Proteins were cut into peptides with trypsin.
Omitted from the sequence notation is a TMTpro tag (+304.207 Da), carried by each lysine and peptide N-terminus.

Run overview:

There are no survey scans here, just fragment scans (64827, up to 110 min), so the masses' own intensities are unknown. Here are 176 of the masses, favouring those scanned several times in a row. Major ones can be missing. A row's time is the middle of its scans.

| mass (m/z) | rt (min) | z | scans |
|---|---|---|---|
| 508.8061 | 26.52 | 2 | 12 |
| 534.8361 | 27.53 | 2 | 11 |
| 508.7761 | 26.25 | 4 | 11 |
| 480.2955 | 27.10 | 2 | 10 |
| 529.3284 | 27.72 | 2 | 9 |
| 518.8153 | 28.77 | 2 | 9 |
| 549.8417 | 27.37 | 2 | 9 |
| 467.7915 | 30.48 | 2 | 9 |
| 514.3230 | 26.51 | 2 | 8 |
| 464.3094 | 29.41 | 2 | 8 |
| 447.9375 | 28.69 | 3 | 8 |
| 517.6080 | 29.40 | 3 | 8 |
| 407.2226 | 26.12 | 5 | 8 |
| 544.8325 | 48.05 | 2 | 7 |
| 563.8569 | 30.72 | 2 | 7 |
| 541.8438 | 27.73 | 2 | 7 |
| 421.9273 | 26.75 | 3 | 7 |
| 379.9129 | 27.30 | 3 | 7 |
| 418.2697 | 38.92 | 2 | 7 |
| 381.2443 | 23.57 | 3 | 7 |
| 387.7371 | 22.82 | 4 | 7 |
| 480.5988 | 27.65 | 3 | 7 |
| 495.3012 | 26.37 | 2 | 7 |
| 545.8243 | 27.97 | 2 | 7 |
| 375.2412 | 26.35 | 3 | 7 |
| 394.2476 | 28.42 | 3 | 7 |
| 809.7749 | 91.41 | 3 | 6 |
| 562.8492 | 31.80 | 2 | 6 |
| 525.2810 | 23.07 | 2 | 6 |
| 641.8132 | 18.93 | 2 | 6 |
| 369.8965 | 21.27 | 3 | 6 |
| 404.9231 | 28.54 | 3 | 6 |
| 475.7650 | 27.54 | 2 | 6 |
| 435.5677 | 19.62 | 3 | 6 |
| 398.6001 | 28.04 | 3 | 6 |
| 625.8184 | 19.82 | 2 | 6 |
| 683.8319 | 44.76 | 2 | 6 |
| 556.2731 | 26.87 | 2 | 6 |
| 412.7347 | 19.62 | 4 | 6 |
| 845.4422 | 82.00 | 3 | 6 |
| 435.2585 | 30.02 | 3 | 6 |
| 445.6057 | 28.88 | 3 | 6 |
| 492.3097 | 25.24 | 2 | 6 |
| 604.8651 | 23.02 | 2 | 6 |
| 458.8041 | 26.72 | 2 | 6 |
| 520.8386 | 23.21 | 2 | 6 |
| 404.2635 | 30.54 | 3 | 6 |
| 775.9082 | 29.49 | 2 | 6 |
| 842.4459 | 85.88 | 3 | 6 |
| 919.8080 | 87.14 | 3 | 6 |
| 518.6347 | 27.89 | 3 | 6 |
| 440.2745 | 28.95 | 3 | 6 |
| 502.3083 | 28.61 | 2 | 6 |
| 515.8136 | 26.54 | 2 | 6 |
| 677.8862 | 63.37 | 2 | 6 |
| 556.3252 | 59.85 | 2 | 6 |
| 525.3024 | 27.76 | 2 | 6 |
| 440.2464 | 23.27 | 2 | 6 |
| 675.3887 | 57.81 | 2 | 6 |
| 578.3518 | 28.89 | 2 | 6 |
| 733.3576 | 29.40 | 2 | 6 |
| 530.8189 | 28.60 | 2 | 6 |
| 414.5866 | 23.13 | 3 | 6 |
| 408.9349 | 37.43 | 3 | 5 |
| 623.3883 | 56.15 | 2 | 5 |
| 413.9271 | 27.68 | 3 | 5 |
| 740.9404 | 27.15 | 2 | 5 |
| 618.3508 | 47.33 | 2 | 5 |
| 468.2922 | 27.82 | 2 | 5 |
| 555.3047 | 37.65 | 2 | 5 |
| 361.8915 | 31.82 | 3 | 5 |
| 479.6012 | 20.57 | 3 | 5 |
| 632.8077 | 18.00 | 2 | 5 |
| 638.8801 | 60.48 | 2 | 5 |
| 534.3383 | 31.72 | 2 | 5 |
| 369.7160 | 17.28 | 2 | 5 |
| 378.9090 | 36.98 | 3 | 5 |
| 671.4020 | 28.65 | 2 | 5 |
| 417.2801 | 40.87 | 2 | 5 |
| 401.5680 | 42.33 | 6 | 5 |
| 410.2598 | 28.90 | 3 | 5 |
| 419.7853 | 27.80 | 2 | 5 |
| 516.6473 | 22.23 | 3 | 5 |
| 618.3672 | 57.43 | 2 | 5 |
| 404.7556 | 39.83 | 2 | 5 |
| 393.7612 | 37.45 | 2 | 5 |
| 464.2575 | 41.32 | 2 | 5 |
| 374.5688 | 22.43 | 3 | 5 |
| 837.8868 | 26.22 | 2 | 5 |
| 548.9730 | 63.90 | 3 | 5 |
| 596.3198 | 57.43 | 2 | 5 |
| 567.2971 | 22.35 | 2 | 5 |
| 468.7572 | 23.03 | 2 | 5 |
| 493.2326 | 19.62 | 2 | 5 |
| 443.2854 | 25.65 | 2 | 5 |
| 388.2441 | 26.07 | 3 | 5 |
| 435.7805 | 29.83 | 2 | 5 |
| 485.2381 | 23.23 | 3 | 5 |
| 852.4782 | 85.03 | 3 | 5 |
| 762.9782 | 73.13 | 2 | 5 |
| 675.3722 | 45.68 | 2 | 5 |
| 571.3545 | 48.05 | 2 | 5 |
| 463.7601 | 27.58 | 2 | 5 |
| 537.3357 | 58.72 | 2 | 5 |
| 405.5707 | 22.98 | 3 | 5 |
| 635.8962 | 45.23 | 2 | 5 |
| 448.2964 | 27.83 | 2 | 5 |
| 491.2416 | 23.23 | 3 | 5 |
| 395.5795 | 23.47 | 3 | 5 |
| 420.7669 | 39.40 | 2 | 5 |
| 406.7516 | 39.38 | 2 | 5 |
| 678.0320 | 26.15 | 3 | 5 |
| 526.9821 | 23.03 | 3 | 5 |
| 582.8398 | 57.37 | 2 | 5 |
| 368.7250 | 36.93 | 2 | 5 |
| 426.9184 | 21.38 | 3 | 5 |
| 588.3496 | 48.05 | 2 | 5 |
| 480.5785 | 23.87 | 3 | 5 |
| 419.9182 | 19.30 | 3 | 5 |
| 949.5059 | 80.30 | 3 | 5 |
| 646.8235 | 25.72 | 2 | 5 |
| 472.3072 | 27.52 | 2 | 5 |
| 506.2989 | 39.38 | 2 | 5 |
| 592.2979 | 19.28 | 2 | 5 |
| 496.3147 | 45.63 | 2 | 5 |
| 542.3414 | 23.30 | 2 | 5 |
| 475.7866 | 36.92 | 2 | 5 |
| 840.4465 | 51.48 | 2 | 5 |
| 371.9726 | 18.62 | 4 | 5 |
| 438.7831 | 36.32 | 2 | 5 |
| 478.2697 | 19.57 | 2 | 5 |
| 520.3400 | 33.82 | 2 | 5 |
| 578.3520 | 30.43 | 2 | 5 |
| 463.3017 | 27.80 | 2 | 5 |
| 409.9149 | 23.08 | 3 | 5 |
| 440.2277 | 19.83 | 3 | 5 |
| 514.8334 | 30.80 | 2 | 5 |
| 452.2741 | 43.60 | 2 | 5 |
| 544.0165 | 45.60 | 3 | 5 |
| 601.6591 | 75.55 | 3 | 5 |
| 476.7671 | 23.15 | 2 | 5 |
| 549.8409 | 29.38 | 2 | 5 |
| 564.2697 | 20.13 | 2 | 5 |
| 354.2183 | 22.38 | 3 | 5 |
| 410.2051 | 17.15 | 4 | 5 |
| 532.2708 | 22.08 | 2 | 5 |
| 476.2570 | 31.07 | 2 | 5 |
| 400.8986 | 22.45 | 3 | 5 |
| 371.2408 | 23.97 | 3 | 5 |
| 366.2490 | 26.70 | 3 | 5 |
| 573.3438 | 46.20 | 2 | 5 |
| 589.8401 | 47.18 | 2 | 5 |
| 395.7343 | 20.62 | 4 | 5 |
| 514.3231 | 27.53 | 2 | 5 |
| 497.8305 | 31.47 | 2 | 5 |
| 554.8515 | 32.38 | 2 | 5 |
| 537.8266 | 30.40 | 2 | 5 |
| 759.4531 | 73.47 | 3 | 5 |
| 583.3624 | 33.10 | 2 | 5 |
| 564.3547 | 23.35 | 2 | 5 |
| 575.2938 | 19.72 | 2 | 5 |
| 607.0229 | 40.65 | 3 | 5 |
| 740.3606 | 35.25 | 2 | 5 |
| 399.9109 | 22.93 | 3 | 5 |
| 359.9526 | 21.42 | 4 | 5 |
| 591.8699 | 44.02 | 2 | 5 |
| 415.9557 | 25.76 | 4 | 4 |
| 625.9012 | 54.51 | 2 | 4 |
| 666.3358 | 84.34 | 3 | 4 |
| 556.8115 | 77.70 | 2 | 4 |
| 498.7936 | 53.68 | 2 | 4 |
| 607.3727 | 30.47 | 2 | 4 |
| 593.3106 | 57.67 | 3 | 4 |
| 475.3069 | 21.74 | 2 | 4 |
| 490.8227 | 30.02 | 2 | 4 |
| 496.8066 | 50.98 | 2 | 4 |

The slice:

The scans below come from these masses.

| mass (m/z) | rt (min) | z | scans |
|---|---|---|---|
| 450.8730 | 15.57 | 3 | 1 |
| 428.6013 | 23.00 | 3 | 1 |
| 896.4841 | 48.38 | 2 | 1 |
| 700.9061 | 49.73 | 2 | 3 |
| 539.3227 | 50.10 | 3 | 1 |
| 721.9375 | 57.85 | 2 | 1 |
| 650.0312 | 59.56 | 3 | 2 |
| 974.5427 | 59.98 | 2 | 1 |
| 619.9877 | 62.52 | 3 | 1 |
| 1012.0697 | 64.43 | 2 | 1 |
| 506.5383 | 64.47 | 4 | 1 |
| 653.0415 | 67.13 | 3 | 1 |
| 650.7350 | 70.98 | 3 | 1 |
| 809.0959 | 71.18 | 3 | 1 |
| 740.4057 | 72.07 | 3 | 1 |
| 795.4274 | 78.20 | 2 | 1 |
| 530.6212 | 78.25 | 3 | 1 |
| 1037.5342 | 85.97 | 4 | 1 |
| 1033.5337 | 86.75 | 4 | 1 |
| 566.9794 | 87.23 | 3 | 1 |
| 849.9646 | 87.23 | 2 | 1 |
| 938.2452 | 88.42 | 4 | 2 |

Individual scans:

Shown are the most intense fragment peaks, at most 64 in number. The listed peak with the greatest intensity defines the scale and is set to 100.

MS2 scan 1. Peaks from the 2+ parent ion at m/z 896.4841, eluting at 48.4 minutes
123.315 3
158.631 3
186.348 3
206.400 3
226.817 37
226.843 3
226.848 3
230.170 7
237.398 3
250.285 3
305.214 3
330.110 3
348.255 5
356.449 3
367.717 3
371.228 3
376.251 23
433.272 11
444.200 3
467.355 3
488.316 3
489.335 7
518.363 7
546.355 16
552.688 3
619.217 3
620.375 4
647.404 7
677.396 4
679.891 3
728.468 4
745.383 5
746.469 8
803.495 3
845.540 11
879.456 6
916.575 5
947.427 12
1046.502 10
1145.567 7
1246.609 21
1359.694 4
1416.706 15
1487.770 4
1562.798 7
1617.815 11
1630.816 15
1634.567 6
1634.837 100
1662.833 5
Peak labels:
- intact tag, 305.214
- a1, 348.255
- int GITV, 371.228
- b1, 376.251
- b2, 433.272
- a3, 518.363
- b3, 546.355
- b4, 647.404
- b5-H2O, 728.468
- b5, 746.469
- b6, 845.540
- b7, 916.575
- y10, 947.427
- y11, 1046.502
- y12, 1145.567
- y13, 1246.609
- y14, 1359.694
- y15, 1416.706
Peptide call: AGITVVAASGNNGSNR
Confidence: strong, 90%
Other possibilities: none

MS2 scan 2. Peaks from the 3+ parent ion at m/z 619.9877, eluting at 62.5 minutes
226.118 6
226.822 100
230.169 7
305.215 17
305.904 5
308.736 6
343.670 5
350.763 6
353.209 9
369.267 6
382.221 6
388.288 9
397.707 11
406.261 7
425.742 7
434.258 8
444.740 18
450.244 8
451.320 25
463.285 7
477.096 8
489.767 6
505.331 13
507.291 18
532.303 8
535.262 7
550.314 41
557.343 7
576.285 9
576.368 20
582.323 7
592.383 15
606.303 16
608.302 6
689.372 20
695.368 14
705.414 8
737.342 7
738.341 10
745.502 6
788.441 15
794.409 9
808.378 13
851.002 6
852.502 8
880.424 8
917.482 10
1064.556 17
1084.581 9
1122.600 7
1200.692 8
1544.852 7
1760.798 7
Peak labels:
- intact tag, 305.215
- b1, 406.261
- y7-H2O^2+, 450.244
- b2, 463.285
- b3-H2O, 532.303
- b3, 550.314
- y4, 576.285
- y9^2+, 606.303
- y5, 689.372
- y6, 788.441
- b5, 794.409
- y7, 917.482
- y8, 1064.556
Peptide call: TGSPM[+15.9949]FEVLTHYR
Confidence: very strong, 99%
Other possibilities: none

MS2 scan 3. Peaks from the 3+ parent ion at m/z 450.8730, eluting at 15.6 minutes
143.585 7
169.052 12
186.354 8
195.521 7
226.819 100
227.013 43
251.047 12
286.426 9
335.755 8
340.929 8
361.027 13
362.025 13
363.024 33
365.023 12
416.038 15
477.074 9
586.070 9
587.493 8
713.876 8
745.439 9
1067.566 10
Peak labels: nothing assigned
Peptide call: unknown

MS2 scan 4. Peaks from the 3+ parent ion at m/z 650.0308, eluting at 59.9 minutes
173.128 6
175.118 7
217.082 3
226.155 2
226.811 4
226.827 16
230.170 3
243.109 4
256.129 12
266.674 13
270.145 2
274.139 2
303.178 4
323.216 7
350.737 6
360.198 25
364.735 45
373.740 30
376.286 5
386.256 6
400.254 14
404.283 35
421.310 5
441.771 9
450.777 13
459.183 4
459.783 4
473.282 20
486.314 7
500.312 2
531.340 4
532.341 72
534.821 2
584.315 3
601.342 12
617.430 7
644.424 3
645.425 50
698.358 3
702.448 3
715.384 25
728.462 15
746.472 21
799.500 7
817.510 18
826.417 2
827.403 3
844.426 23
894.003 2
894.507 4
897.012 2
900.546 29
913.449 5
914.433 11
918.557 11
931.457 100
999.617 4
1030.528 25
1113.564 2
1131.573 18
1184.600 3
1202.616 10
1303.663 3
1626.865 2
Peak labels:
- y1, 175.118
- int SE, 217.082
- int NQ, 243.109
- int TAT-H2O, 256.129
- int TAT, 274.139
- y2, 303.178
- y3, 360.198
- a1, 376.286
- b1, 404.283
- int SENQ, 459.183
- y4, 473.282
- b2, 532.341
- y5-NH3, 584.315
- y5, 601.342
- a3, 617.430
- b3, 645.425
- y6-NH3, 698.358
- y6, 715.384
- b4-H2O, 728.462
- b4, 746.472
- b5-H2O, 799.500
- b5, 817.510
- y7-H2O, 826.417
- y7-NH3, 827.403
- y7, 844.426
- b6-H2O, 900.546
- y8-H2O, 913.449
- y8-NH3, 914.433
- b6, 918.557
- y8, 931.457
- b7-H2O, 999.617
- y9, 1030.528
- y10-H2O, 1113.564
- y10, 1131.573
- y11-H2O, 1184.600
- y11, 1202.616
- y12, 1303.663
Peptide call: VQLTATVSENQLGQR
Confidence: very strong, 99%
Other possibilities: none

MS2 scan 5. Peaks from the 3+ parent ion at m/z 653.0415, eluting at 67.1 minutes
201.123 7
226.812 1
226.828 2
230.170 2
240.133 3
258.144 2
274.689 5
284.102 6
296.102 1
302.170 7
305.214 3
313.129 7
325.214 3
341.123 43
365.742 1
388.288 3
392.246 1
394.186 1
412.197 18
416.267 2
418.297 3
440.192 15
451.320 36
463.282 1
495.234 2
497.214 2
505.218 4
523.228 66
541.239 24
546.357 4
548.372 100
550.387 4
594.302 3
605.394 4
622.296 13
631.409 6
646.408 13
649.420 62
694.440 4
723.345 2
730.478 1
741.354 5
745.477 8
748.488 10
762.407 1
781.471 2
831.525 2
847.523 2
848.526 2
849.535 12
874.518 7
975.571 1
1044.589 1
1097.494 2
Peak labels:
- intact tag, 305.214
- b1, 418.297
- y1, 451.320
- y2, 550.387
- b3, 646.408
- y4, 694.440
- b4, 745.477
- y5, 781.471
- b5, 874.518
- b6, 975.571
- b7-H2O, 1044.589
Peptide call: LLDVETSNSGSVK
Confidence: strong, 90%
Other possibilities: none

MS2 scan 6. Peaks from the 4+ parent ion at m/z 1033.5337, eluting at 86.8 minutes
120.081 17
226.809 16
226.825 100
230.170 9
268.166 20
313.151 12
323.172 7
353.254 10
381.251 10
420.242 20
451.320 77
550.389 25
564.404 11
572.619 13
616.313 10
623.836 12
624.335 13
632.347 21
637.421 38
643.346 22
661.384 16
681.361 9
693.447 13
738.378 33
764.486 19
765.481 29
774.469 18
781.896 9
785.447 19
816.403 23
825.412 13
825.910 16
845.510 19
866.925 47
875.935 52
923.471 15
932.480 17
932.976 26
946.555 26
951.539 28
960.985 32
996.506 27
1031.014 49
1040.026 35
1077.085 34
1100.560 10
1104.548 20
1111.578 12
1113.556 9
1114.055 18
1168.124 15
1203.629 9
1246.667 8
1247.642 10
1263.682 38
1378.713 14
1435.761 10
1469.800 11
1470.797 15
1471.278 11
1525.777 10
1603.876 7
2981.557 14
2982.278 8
Peak labels:
- imm(F), 120.081
- int PIG, 268.166
- int PQS, 313.151
- int PIGL, 381.251
- y1, 451.320
- y2, 550.389
- y9-NH3^2+, 623.836
- y9-NH3^2+ 13C, 624.335
- y9^2+, 632.347
- y3, 637.421
- int PIGLFD, 643.346
- b10^2+, 738.378
- y4, 765.481
- b11^2+, 781.896
- b12-H2O^2+, 816.403
- b12^2+, 825.412
- b12^2+ 13C, 825.910
- b13-H2O^2+, 866.925
- b13^2+, 875.935
- b14-H2O^2+, 923.471
- b14^2+, 932.480
- b14^2+ 13C, 932.976
- y6, 951.539
- b15^2+, 960.985
- b16^2+, 996.506
- b17-H2O^2+, 1031.014
- b17^2+, 1040.026
- b18-H2O^2+, 1104.548
- b18^2+, 1113.556
- b18^2+ 13C, 1114.055
- y9-NH3, 1246.667
- y9, 1263.682
- y10, 1378.713
- y11, 1525.777
Peptide call: EMRPQSVEVDSSTIGASFPIGLFDPNTGEQSVK
Confidence: very strong, 99%
Other possibilities: none

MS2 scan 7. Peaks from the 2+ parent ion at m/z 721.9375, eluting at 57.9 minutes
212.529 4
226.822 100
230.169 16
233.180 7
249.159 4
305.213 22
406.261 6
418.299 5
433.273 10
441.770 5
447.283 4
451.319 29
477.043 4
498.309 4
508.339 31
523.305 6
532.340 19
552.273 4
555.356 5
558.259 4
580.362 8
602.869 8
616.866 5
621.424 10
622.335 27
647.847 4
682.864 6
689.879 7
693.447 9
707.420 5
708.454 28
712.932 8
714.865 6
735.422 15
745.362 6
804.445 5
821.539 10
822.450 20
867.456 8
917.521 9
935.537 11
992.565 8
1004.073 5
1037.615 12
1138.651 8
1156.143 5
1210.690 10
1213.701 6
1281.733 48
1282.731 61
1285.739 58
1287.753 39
Peak labels:
- intact tag, 305.213
- b1, 406.261
- y1, 451.319
- y2, 508.339
- y3, 621.424
- b3, 622.335
- a4, 707.420
- y4, 708.454
- precursor-H2O^2+, 712.932
- b4, 735.422
- b5-H2O, 804.445
- y5, 821.539
- b5, 822.450
- b6-H2O, 917.521
- b6, 935.537
- b7, 992.565
- y7, 1037.615
Peptide call: TSELSLGK
Confidence: very strong, 99%
Other possibilities: none

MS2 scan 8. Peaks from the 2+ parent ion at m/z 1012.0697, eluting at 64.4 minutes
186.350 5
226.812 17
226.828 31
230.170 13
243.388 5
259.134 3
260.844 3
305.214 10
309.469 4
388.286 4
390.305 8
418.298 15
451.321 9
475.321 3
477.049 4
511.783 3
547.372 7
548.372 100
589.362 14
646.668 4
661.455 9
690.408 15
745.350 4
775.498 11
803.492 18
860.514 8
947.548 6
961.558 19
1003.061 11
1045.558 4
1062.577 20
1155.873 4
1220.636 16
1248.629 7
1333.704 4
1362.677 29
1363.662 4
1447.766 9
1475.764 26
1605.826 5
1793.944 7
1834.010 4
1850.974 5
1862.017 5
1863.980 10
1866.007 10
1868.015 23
Peak labels:
- intact tag, 305.214
- a1, 390.305
- b1, 418.298
- y1, 451.321
- b2, 475.321
- y2, 548.372
- b3, 589.362
- y3, 661.455
- b4, 690.408
- y4, 775.498
- b5, 803.492
- b6, 860.514
- b7, 947.548
- y6, 961.558
- precursor-H2O^2+, 1003.061
- b8, 1062.577
- y9, 1220.636
- b10, 1248.629
- b11, 1362.677
- a12, 1447.766
- b12, 1475.764
- y13, 1605.826
Peptide call: LGNTLGSDGENLPK
Confidence: very strong, 99%
Other possibilities: none

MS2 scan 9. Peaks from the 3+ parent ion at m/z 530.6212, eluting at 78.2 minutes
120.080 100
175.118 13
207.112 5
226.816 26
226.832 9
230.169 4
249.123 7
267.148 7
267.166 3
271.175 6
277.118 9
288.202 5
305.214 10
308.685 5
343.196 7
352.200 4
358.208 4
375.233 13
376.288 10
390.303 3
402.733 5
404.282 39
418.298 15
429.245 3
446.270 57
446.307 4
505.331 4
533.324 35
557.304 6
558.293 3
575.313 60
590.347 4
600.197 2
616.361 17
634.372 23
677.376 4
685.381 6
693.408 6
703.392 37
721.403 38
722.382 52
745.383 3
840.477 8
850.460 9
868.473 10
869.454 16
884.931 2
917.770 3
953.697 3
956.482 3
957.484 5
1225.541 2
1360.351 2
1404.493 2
Peak labels:
- imm(F), 120.080
- y1, 175.118
- int FE-CO, 249.123
- y2-NH3, 271.175
- int FE, 277.118
- y2, 288.202
- intact tag, 305.214
- y3-NH3, 358.208
- y3, 375.233
- a1, 376.288
- b1, 404.282
- y4-NH3, 429.245
- y4, 446.270
- a2, 505.331
- b2, 533.324
- y5-H2O, 557.304
- y5, 575.313
- b3-H2O, 616.361
- b3, 634.372
- a4, 693.408
- b4-H2O, 703.392
- b4, 721.403
- y6, 722.382
- a5, 840.477
- b5-H2O, 850.460
- b5, 868.473
- y7, 869.454
- y8, 956.482
Peptide call: VETSFFEASLR
Confidence: very strong, 99%
Other possibilities: none

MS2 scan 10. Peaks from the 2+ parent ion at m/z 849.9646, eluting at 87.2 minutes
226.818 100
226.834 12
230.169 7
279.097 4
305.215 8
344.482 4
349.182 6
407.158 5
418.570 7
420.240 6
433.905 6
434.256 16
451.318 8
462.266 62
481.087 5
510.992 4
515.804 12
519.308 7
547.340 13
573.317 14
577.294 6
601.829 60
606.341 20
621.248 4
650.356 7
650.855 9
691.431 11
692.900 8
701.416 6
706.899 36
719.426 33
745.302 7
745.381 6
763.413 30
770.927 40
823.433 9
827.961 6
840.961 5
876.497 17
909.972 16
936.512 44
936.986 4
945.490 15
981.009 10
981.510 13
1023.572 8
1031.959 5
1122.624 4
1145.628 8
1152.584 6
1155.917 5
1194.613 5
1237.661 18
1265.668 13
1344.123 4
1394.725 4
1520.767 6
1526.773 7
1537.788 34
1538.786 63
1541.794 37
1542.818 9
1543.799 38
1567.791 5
Peak labels:
- intact tag, 305.215
- y3, 349.182
- b1, 434.256
- y4, 462.266
- b2, 547.340
- y5, 577.294
- b4, 763.413
- y7, 823.433
- precursor-H2O^2+, 840.961
- b5, 876.497
- y8, 936.512
- b6, 1023.572
- b7, 1122.624
- y10, 1152.584
- b8, 1237.661
- y11, 1265.668
Peptide call: EITDIFVDISSR
Confidence: very strong, 99%
Other possibilities: none

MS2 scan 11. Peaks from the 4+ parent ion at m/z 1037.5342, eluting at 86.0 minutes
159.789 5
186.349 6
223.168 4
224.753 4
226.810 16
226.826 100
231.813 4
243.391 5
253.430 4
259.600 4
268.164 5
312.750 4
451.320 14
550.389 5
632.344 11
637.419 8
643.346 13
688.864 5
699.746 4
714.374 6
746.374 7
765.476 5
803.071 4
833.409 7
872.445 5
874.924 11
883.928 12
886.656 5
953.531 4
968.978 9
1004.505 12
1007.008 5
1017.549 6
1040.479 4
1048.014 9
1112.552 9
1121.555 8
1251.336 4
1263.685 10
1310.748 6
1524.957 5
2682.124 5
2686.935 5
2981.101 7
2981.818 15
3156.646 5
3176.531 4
Relative to scan 6, this peptide measures about 16.00 Da heavier. The peaks in common include scan 6's y1, y2, y3, y4, y9 and y9^2+. Moved by the same mass, divided by the ion's charge: scan 6's b10^2+ to 746.374, b12^2+ to 833.409, b13^2+ to 883.928, b15^2+ to 968.978, b16^2+ to 1004.505.
Peak labels:
- int PIG, 268.164
- y1, 451.320
- y2, 550.389
- y9^2+, 632.344
- y3, 637.419
- int PIGLFD, 643.346
- b9^2+, 688.864
- b10^2+, 746.374
- y4, 765.476
- b12^2+, 833.409
- b13-H2O^2+, 874.924
- b13^2+, 883.928
- y15^2+, 953.531
- b15^2+, 968.978
- b16^2+, 1004.505
- b17^2+, 1048.014
- b18-H2O^2+, 1112.552
- b18^2+, 1121.555
- y9, 1263.685
Peptide call: EM[+15.9949]RPQSVEVDSSTIGASFPIGLFDPNTGEQSVK
Confidence: strong, 90%
Other possibilities: none

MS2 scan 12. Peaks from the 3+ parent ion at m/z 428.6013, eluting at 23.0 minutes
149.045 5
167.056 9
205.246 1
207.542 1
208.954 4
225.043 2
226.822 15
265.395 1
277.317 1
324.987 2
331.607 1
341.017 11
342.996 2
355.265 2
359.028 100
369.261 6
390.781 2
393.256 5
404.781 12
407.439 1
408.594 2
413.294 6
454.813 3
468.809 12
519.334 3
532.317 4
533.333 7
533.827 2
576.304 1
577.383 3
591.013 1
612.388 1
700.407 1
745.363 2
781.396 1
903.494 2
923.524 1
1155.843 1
Peak labels: nothing assigned
Peptide call: unassigned

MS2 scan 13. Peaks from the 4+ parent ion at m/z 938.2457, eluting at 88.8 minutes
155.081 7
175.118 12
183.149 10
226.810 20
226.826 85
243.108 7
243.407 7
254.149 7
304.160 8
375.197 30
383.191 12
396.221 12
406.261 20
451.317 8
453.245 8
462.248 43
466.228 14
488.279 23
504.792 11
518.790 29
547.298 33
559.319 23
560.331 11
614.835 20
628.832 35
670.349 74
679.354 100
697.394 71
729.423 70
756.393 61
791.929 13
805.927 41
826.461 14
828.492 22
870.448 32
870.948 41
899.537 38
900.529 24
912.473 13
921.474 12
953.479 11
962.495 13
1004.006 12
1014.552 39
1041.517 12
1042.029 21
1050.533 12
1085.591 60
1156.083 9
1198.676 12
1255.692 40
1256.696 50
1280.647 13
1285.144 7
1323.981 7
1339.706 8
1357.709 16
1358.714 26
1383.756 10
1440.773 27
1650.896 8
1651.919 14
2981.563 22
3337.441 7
Peak labels:
- int PG, 155.081
- y1, 175.118
- int GQG, 243.108
- int PGV, 254.149
- y2, 304.160
- y3, 375.197
- int PGVE, 383.191
- int PLGQ, 396.221
- b1, 406.261
- b6-H2O^2+, 453.245
- b6^2+, 462.248
- y4, 488.279
- b7^2+, 518.790
- b8^2+, 547.298
- y5, 559.319
- b3, 560.331
- b9^2+, 628.832
- b10-H2O^2+, 670.349
- b10^2+, 679.354
- b4, 697.394
- y7, 729.423
- b12^2+, 756.393
- b13^2+, 805.927
- y8, 828.492
- b14^2+, 870.448
- b14^2+ 13C, 870.948
- y9, 899.537
- b16-H2O^2+, 962.495
- y10, 1014.552
- b18-H2O^2+, 1041.517
- b18^2+, 1050.533
- y11, 1085.591
- y12, 1198.676
- y13, 1255.692
- y13 13C, 1256.696
- b10-H2O, 1339.706
- b10, 1357.709
- b10 13C, 1358.714
- y14, 1383.756
- y15, 1440.773
Peptide call: TPGHPEIGYTPGVETTTGPLGQGLAN[+0.9840]AVGLAIAER
Confidence: very strong, 99%
Other possibilities: none

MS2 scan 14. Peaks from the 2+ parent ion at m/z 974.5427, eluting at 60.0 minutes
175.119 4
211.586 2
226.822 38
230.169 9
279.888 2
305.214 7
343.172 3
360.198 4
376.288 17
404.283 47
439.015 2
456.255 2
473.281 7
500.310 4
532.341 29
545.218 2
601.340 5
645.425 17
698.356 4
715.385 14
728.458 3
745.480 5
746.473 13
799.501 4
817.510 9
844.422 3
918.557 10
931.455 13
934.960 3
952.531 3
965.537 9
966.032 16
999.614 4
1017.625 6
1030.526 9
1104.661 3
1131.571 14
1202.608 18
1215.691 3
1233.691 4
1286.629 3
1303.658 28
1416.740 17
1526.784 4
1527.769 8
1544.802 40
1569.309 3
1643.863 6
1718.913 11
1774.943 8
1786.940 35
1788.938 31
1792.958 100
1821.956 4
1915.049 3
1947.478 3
Same neutral mass as scan 4, at another charge and at about the same time. The peaks in common include scan 4's y5, y6, y7, y8, y9, y10, y11 and y12.
Peak labels:
- y1, 175.119
- intact tag, 305.214
- y3-NH3, 343.172
- y3, 360.198
- a1, 376.288
- b1, 404.283
- y4-NH3, 456.255
- y4, 473.281
- b2, 532.341
- y5, 601.340
- b3, 645.425
- y6-NH3, 698.356
- y6, 715.385
- b4-H2O, 728.458
- b4, 746.473
- b5-H2O, 799.501
- b5, 817.510
- y7, 844.422
- b6, 918.557
- y8, 931.455
- precursor-H2O^2+, 965.537
- precursor-NH3^2+, 966.032
- b7-H2O, 999.614
- b7, 1017.625
- y9, 1030.526
- b8, 1104.661
- y10, 1131.571
- y11, 1202.608
- b9-H2O, 1215.691
- b9, 1233.691
- y12-NH3, 1286.629
- y12, 1303.658
- y13, 1416.740
- y14-H2O, 1526.784
- y14-NH3, 1527.769
- y14, 1544.802
Peptide call: VQLTATVSENQLGQR
Confidence: very strong, 99%
Other possibilities: none

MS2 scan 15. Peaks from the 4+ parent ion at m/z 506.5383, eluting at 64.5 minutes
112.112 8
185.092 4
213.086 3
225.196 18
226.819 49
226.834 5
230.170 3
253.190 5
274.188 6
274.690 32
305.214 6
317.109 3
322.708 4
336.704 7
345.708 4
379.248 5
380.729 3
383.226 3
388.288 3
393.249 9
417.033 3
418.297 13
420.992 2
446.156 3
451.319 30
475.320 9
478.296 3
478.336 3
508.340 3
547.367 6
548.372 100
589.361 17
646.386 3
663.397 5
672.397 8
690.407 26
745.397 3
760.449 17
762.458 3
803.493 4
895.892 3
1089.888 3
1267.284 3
The same neutral mass as scan 8, at another charge and at about the same time. Shared peaks include scan 8's b1, b2, b3, b4, b5, y1 and y2.
Peak labels:
- y2^2+, 274.690
- intact tag, 305.214
- int GSDG, 317.109
- b1, 418.297
- y1, 451.319
- b2, 475.320
- y2, 548.372
- b3, 589.361
- b4-H2O, 672.397
- b4, 690.407
- b5, 803.493
Peptide call: LGNTLGSDGENLPK
Confidence: very strong, 99%
Other possibilities: none

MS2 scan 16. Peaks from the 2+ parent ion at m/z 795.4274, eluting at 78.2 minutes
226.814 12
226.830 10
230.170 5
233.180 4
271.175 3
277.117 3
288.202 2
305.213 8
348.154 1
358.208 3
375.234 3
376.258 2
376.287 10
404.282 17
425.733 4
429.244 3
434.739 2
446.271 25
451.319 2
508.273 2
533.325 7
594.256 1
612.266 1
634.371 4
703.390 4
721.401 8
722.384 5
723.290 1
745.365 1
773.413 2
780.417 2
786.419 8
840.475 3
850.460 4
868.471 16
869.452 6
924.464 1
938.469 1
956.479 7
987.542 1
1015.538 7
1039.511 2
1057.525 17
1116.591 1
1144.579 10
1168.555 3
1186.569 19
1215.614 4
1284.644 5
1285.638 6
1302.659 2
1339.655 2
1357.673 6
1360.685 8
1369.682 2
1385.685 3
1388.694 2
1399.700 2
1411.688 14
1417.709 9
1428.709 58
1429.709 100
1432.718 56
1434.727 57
Same neutral mass as scan 9, at another charge and at about the same time. The peaks in common include that scan's b4, b5, y2, y3, y4, y6, y7 and y8.
Peak labels:
- y2-NH3, 271.175
- y2, 288.202
- intact tag, 305.213
- int FEA, 348.154
- y3-NH3, 358.208
- y3, 375.234
- a1, 376.287
- b1, 404.282
- y4-NH3, 429.244
- y4, 446.271
- b2, 533.325
- b3, 634.371
- b4-H2O, 703.390
- b4, 721.401
- y6, 722.384
- precursor-H2O^2+, 786.419
- a5, 840.475
- b5-H2O, 850.460
- b5, 868.471
- y7, 869.452
- y8-H2O, 938.469
- y8, 956.479
- a6, 987.542
- b6, 1015.538
- y9-H2O, 1039.511
- y9, 1057.525
- a7, 1116.591
- b7, 1144.579
- y10-H2O, 1168.555
- y10, 1186.569
- b8, 1215.614
- b9-H2O, 1284.644
- b9-H2O 13C, 1285.638
- b9, 1302.659
Peptide call: VETSFFEASLR
Confidence: very strong, 99%
Other possibilities: none

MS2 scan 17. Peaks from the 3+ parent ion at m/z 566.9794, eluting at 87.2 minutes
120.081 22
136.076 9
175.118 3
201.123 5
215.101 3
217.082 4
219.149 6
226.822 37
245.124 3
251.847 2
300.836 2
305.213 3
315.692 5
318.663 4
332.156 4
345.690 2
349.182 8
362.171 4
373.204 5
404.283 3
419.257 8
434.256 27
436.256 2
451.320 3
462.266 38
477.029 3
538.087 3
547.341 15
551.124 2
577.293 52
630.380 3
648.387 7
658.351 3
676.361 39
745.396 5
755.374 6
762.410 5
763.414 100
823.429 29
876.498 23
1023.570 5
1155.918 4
The same neutral mass as scan 10, at another charge and at about the same time. The peaks in common include that scan's b2, b4, b5, b6, y3, y4, y5 and y7.
Peak labels:
- imm(F), 120.081
- y1, 175.118
- int IS, 201.123
- int VD, 215.101
- int TD, 217.082
- y2-NH3, 245.124
- intact tag, 305.213
- y3-NH3, 332.156
- y3, 349.182
- int FVD, 362.171
- b1, 434.256
- y4, 462.266
- b2, 547.341
- y5, 577.293
- b3-H2O, 630.380
- b3, 648.387
- y6-H2O, 658.351
- y6, 676.361
- b4, 763.414
- y7, 823.429
- b5, 876.498
- b6, 1023.570
Peptide call: EITDIFVDISSR
Confidence: very strong, 99%
Other possibilities: none

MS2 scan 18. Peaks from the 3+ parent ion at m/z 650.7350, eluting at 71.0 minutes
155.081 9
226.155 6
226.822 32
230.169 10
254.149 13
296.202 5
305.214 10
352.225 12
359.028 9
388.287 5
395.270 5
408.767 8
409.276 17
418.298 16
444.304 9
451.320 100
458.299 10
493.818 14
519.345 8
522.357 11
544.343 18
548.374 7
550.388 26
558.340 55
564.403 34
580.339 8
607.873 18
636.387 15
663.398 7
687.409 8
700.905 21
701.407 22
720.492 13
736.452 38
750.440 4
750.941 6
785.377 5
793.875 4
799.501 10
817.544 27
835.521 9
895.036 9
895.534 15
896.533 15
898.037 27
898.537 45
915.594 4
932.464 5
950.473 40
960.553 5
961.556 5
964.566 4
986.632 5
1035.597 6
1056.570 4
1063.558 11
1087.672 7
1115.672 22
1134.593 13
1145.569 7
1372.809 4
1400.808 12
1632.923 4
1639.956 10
Peak labels:
- intact tag, 305.214
- b3^2+, 352.225
- b4^2+, 408.767
- y1, 451.320
- b5^2+, 458.299
- b6^2+, 493.818
- y2, 550.388
- b7^2+, 558.340
- b8^2+, 607.873
- b9^2+, 636.387
- b10^2+, 700.905
- b10^2+ 13C, 701.407
- y4, 736.452
- b11^2+, 750.440
- b11^2+ 13C, 750.941
- b4-NH3, 799.501
- y5, 835.521
- b5, 915.594
- y6, 964.566
- b6, 986.632
- y7, 1035.597
- a7, 1087.672
- b7, 1115.672
- a10, 1372.809
- b10, 1400.808
Peptide call: RLELVAEVGEVK
Confidence: very strong, 98%
Other possibilities: none

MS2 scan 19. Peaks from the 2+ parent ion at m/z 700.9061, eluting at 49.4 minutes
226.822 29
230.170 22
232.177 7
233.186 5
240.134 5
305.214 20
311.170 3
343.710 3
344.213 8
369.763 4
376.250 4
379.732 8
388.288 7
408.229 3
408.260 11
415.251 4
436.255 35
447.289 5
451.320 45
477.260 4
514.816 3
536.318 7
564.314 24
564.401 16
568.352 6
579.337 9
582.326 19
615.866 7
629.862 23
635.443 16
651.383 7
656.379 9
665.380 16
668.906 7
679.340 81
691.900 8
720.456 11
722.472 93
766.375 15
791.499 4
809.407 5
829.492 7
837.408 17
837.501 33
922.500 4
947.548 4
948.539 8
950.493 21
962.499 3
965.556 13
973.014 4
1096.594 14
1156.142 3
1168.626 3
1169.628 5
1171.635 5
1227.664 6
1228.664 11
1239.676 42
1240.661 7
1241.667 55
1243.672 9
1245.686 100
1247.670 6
Peak labels:
- intact tag, 305.214
- a1, 408.260
- b1, 436.255
- y1, 451.320
- a2, 536.318
- b2, 564.314
- y2, 564.401
- y3, 635.443
- b3, 679.340
- precursor-H2O^2+, 691.900
- y4, 722.472
- b4, 766.375
- b5, 837.408
- y5, 837.501
- a6, 922.500
- y6-H2O, 947.548
- y6-NH3, 948.539
- b6, 950.493
- y6, 965.556
Peptide call: MQN[+0.9840]SALK
Confidence: very strong, 99%
Other possibilities: none

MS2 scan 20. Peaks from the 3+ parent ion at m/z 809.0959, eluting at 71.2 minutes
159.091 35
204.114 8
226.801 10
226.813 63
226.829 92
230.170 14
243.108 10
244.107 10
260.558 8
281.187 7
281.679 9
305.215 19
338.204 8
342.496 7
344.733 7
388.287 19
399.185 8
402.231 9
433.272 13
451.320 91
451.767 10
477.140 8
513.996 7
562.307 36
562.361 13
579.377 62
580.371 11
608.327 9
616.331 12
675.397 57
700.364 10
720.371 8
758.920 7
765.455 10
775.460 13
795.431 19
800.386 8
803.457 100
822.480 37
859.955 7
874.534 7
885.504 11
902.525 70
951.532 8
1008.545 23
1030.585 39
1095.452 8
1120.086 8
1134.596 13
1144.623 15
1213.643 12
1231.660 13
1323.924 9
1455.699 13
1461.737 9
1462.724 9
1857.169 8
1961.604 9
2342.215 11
Peak labels:
- imm(W), 159.091
- int QN, 243.108
- int WG, 244.107
- y2-NH3^2+, 281.679
- intact tag, 305.215
- b1, 433.272
- y1, 451.320
- b2, 562.307
- y2, 579.377
- b3, 675.397
- y3, 765.455
- a4, 775.460
- b4, 803.457
- y4, 822.480
- a5, 874.534
- b5-NH3, 885.504
- b5, 902.525
- y5, 951.532
- y6, 1008.545
- b6, 1030.585
- b7, 1144.623
- b8-H2O, 1213.643
- b8, 1231.660
Peptide call: QELQVQNSWGEGWQK
Confidence: very strong, 99%
Other possibilities: none

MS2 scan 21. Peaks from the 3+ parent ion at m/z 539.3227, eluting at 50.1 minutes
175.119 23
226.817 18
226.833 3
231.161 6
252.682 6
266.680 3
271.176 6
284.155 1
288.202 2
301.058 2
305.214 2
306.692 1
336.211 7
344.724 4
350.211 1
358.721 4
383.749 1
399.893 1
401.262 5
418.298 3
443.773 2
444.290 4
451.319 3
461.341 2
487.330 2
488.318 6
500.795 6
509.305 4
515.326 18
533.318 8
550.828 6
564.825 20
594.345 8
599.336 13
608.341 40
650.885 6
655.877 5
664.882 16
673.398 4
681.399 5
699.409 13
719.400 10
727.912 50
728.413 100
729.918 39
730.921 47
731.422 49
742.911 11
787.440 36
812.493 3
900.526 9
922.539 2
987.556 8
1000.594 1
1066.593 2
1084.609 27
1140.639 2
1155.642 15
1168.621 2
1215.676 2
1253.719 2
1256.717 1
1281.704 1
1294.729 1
Peak labels:
- y1, 175.119
- b1^2+, 231.161
- b2^2+, 266.680
- y2-NH3, 271.176
- y2, 288.202
- intact tag, 305.214
- b3-NH3^2+, 306.692
- b4-NH3^2+, 350.211
- b4^2+, 358.721
- b6^2+, 443.773
- y4, 488.318
- b8^2+, 500.795
- b2-NH3, 515.326
- precursor-H2O^3+, 533.318
- b9^2+, 564.825
- b10-H2O^2+, 599.336
- b10^2+, 608.341
- b11-H2O^2+, 655.877
- b11^2+, 664.882
- y6, 673.398
- b4-NH3, 699.409
- y8, 787.440
- b5-NH3, 812.493
- y9, 900.526
- y10, 987.556
- y11-H2O, 1066.593
- y11, 1084.609
- y12, 1155.642
- b10, 1215.676
Peptide call: RAPSIGGGQSLIR
Confidence: very strong, 99%
Other possibilities: none

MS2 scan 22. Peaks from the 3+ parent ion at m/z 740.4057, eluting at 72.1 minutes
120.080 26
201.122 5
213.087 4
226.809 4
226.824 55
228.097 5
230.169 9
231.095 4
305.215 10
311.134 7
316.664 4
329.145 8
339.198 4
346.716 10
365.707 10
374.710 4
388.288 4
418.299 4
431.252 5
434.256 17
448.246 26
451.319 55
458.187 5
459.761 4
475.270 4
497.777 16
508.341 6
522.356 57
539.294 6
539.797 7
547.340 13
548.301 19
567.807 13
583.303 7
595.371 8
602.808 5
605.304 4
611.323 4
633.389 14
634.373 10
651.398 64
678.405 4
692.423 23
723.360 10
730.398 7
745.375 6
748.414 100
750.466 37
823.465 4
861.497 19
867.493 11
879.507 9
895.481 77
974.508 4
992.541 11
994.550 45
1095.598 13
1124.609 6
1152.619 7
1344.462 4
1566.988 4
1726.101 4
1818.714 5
Peak labels:
- imm(F), 120.080
- int LS, 201.122
- int TE-H2O, 213.087
- int TE, 231.095
- intact tag, 305.215
- y5-H2O^2+, 431.252
- b1, 434.256
- y1, 451.319
- y2, 522.356
- b2, 547.340
- y3-H2O, 633.389
- b3, 634.373
- y3, 651.398
- b4-H2O, 730.398
- b4, 748.414
- y4, 750.466
- y5-H2O, 861.497
- a5, 867.493
- y5, 879.507
- b5, 895.481
- b6, 994.550
- b7, 1095.598
- y8, 1124.609
- b8, 1152.619
Peptide call: ELSNFVTGSTEVEAK
Confidence: very strong, 99%
Other possibilities: none

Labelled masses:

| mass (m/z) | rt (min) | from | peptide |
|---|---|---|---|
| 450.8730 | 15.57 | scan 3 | unlabelled |
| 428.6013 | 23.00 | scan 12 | unlabelled |
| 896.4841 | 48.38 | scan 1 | AGITVVAASGNNGSNR |
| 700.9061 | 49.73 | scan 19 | MQN[+0.9840]SALK |
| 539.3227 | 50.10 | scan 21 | RAPSIGGGQSLIR |
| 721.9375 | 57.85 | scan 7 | TSELSLGK |
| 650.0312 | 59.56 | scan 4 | VQLTATVSENQLGQR |
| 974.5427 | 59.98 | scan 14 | VQLTATVSENQLGQR |
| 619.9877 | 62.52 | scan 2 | TGSPM[+15.9949]FEVLTHYR |
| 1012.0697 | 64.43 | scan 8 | LGNTLGSDGENLPK |
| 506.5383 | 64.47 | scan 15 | LGNTLGSDGENLPK |
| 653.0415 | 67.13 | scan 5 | LLDVETSNSGSVK |
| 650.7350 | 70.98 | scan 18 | RLELVAEVGEVK |
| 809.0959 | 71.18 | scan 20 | QELQVQNSWGEGWQK |
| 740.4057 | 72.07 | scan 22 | ELSNFVTGSTEVEAK |
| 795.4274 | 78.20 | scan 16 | VETSFFEASLR |
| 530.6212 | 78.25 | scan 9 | VETSFFEASLR |
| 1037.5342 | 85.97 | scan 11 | EM[+15.9949]RPQSVEVDSSTIGASFPIGLFDPNTGEQSVK |
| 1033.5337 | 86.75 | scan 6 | EMRPQSVEVDSSTIGASFPIGLFDPNTGEQSVK |
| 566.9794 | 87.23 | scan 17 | EITDIFVDISSR |
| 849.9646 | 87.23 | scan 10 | EITDIFVDISSR |
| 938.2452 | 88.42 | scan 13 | TPGHPEIGYTPGVETTTGPLGQGLAN[+0.9840]AVGLAIAER |